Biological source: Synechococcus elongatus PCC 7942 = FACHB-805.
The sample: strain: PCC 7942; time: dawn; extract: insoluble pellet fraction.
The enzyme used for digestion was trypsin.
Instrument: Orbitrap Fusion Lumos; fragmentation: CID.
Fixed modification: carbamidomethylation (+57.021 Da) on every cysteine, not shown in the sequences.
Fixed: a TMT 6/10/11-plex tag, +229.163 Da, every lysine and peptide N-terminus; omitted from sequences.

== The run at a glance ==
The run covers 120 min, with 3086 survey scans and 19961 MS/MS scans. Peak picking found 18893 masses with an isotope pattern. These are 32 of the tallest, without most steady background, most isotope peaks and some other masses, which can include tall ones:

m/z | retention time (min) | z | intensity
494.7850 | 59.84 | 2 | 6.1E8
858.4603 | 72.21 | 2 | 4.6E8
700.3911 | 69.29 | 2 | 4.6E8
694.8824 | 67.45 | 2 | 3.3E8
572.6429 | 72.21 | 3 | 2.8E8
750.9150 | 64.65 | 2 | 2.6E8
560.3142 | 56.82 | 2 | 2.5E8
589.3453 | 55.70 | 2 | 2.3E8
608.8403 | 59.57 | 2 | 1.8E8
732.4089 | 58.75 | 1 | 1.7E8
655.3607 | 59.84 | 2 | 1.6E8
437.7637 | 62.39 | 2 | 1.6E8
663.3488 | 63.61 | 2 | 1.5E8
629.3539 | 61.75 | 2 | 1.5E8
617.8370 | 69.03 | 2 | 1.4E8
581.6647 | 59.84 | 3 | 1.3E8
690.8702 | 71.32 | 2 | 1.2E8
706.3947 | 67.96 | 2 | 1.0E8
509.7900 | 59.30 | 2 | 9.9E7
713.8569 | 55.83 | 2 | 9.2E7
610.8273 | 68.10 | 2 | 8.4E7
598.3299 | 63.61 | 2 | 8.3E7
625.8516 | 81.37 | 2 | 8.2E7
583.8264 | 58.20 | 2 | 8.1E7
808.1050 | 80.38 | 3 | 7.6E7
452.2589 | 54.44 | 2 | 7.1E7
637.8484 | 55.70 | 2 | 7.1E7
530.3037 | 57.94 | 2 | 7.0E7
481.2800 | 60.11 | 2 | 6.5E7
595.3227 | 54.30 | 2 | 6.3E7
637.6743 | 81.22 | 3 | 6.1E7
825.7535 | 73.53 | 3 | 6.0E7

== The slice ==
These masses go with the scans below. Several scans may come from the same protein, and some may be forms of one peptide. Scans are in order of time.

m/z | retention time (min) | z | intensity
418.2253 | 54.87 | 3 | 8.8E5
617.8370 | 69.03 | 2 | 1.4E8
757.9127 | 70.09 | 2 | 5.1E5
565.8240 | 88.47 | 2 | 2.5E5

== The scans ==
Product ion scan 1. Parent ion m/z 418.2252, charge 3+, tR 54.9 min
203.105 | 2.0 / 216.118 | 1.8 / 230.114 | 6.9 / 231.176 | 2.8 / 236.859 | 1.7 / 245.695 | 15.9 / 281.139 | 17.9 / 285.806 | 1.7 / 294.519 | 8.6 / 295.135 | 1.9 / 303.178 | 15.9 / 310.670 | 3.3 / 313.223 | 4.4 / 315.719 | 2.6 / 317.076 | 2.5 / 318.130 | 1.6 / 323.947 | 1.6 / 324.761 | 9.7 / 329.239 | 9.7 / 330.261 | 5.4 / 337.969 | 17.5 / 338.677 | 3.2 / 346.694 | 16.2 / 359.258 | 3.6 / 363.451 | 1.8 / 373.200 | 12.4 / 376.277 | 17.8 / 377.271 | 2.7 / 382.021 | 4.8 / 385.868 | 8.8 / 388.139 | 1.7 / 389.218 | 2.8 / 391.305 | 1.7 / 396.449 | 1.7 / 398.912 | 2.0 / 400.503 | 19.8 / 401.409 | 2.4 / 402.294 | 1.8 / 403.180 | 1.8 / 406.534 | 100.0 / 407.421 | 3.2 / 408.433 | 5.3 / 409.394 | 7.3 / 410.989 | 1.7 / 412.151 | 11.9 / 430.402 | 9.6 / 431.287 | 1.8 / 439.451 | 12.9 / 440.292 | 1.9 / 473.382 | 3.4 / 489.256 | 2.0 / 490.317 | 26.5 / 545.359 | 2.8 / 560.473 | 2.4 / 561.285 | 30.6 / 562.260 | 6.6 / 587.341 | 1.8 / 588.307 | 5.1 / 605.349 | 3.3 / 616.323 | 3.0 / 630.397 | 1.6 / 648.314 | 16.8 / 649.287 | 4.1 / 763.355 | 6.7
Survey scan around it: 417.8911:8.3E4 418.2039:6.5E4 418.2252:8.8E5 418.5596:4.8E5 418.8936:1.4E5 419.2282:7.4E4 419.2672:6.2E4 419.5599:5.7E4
Peak identities:
376.277	y(1)
490.317	y(2)
605.349	y(3)
303.178	y(3)(2+)
346.694	y(4)(2+)
561.285	b(3)
763.355	b(5)
359.258	y(1)-NH3
587.341	y(3)-H2O
Proposed sequence: EMASDNK
Match confidence: confident

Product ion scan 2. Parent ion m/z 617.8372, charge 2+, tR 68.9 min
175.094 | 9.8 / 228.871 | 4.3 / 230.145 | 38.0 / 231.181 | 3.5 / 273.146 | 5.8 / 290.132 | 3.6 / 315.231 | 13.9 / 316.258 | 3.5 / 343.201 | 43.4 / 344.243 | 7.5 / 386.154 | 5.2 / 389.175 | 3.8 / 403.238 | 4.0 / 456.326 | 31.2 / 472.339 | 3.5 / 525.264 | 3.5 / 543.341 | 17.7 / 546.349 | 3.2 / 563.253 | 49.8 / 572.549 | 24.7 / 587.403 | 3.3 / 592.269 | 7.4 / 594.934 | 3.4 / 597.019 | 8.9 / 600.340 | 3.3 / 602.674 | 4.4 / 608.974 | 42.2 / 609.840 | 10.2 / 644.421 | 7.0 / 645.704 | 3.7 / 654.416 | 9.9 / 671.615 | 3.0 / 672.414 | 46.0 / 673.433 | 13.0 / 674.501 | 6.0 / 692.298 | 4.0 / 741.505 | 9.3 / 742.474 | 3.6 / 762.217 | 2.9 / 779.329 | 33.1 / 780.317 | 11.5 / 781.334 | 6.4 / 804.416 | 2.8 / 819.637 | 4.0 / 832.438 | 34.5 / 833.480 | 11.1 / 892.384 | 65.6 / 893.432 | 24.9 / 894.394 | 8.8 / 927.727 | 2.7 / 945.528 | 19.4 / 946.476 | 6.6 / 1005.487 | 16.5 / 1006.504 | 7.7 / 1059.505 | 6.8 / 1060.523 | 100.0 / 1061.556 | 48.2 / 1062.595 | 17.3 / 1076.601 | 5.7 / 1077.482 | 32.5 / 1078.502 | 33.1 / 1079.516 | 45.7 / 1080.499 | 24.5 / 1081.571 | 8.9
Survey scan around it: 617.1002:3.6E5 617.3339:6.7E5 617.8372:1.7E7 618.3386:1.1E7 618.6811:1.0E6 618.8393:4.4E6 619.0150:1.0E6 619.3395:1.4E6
Peak identities:
290.132	y(2)
403.238	y(3)
563.253	y(4)
692.298	y(5)
779.329	y(6)
892.384	y(7)
456.326	b(2)
672.414	b(4)
832.438	b(5)
945.528	b(6)
1060.523	b(7)
654.416	b(4)-H2O
644.421	a(4)
Proposed sequence: ILSECLDR
Match confidence: confident

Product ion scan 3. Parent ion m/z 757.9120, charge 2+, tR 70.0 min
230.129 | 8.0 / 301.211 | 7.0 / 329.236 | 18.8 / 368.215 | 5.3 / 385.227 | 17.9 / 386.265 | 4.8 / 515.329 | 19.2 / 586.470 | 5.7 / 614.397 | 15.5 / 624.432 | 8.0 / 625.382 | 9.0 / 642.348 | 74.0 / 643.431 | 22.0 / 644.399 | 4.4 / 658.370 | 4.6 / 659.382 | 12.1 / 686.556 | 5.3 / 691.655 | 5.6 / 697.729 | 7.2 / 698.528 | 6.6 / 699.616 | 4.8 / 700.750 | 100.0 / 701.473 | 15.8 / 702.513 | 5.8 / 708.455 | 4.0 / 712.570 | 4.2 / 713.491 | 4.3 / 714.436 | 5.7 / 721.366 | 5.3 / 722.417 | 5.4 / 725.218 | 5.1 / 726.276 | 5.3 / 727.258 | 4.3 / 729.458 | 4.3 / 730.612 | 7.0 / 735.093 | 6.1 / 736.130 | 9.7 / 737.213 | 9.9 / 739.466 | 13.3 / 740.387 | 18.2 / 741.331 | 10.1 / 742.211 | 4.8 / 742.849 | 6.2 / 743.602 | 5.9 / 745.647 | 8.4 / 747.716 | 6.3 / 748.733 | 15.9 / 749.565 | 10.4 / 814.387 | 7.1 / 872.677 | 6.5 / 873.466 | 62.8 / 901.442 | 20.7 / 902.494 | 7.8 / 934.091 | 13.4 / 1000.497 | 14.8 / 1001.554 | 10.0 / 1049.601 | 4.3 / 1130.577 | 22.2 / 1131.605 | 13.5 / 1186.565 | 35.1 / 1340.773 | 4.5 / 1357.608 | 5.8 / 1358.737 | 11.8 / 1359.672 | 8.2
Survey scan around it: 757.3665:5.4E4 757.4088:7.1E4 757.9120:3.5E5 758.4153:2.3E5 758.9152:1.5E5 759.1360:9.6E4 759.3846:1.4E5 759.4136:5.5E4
Peak identities:
642.348	y(5)
814.387	y(7)
901.442	y(8)
1000.497	y(9)
1186.565	y(10)
329.236	b(1)
515.329	b(2)
614.397	b(3)
873.466	b(6)
1001.554	b(7)
1130.577	b(8)
368.215	y(3)-NH3
Proposed sequence: VWVSGN(+0.98)QEPLR
Match confidence: confident

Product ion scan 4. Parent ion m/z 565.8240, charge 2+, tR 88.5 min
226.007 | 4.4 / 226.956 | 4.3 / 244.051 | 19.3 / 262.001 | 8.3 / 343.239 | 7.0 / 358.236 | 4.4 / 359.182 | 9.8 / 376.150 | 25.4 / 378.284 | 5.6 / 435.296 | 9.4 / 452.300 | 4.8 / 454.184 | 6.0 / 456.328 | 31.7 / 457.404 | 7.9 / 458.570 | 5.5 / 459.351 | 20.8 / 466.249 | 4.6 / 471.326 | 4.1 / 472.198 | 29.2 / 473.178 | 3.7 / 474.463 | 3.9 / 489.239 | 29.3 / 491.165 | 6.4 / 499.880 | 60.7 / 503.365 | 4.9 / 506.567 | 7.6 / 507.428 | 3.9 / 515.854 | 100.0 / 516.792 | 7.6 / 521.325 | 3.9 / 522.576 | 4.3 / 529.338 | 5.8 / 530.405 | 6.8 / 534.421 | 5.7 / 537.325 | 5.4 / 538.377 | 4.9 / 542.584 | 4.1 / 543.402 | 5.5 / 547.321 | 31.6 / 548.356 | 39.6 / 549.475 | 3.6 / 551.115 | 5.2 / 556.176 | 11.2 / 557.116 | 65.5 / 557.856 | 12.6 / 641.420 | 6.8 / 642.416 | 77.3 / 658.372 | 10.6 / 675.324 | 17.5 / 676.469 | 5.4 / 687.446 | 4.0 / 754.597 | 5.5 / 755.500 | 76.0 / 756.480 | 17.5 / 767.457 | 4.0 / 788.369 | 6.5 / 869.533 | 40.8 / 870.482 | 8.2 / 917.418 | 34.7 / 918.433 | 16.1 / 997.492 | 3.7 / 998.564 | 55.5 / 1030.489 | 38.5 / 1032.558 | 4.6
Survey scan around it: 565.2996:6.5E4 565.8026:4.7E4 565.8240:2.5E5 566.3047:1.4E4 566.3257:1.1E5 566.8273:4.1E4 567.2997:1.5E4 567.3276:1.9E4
Peak identities:
376.150	y(3)
489.239	y(4)
675.324	y(5)
788.369	y(6)
456.328	b(2)
642.416	b(3)
755.500	b(4)
869.533	b(5)
998.564	b(6)
472.198	y(4)-NH3
Proposed sequence: ILWLNEN
Match confidence: confident

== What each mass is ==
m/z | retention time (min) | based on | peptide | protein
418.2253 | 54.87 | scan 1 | EMASDNK | dnaK2
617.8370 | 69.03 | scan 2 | ILSECLDR | Synpcc7942_0505
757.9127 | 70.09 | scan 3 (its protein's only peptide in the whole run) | VWVSGN(+0.98)QEPLR | Synpcc7942_0464 (rests on one peptide)
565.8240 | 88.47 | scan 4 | ILWLNEN | mut3G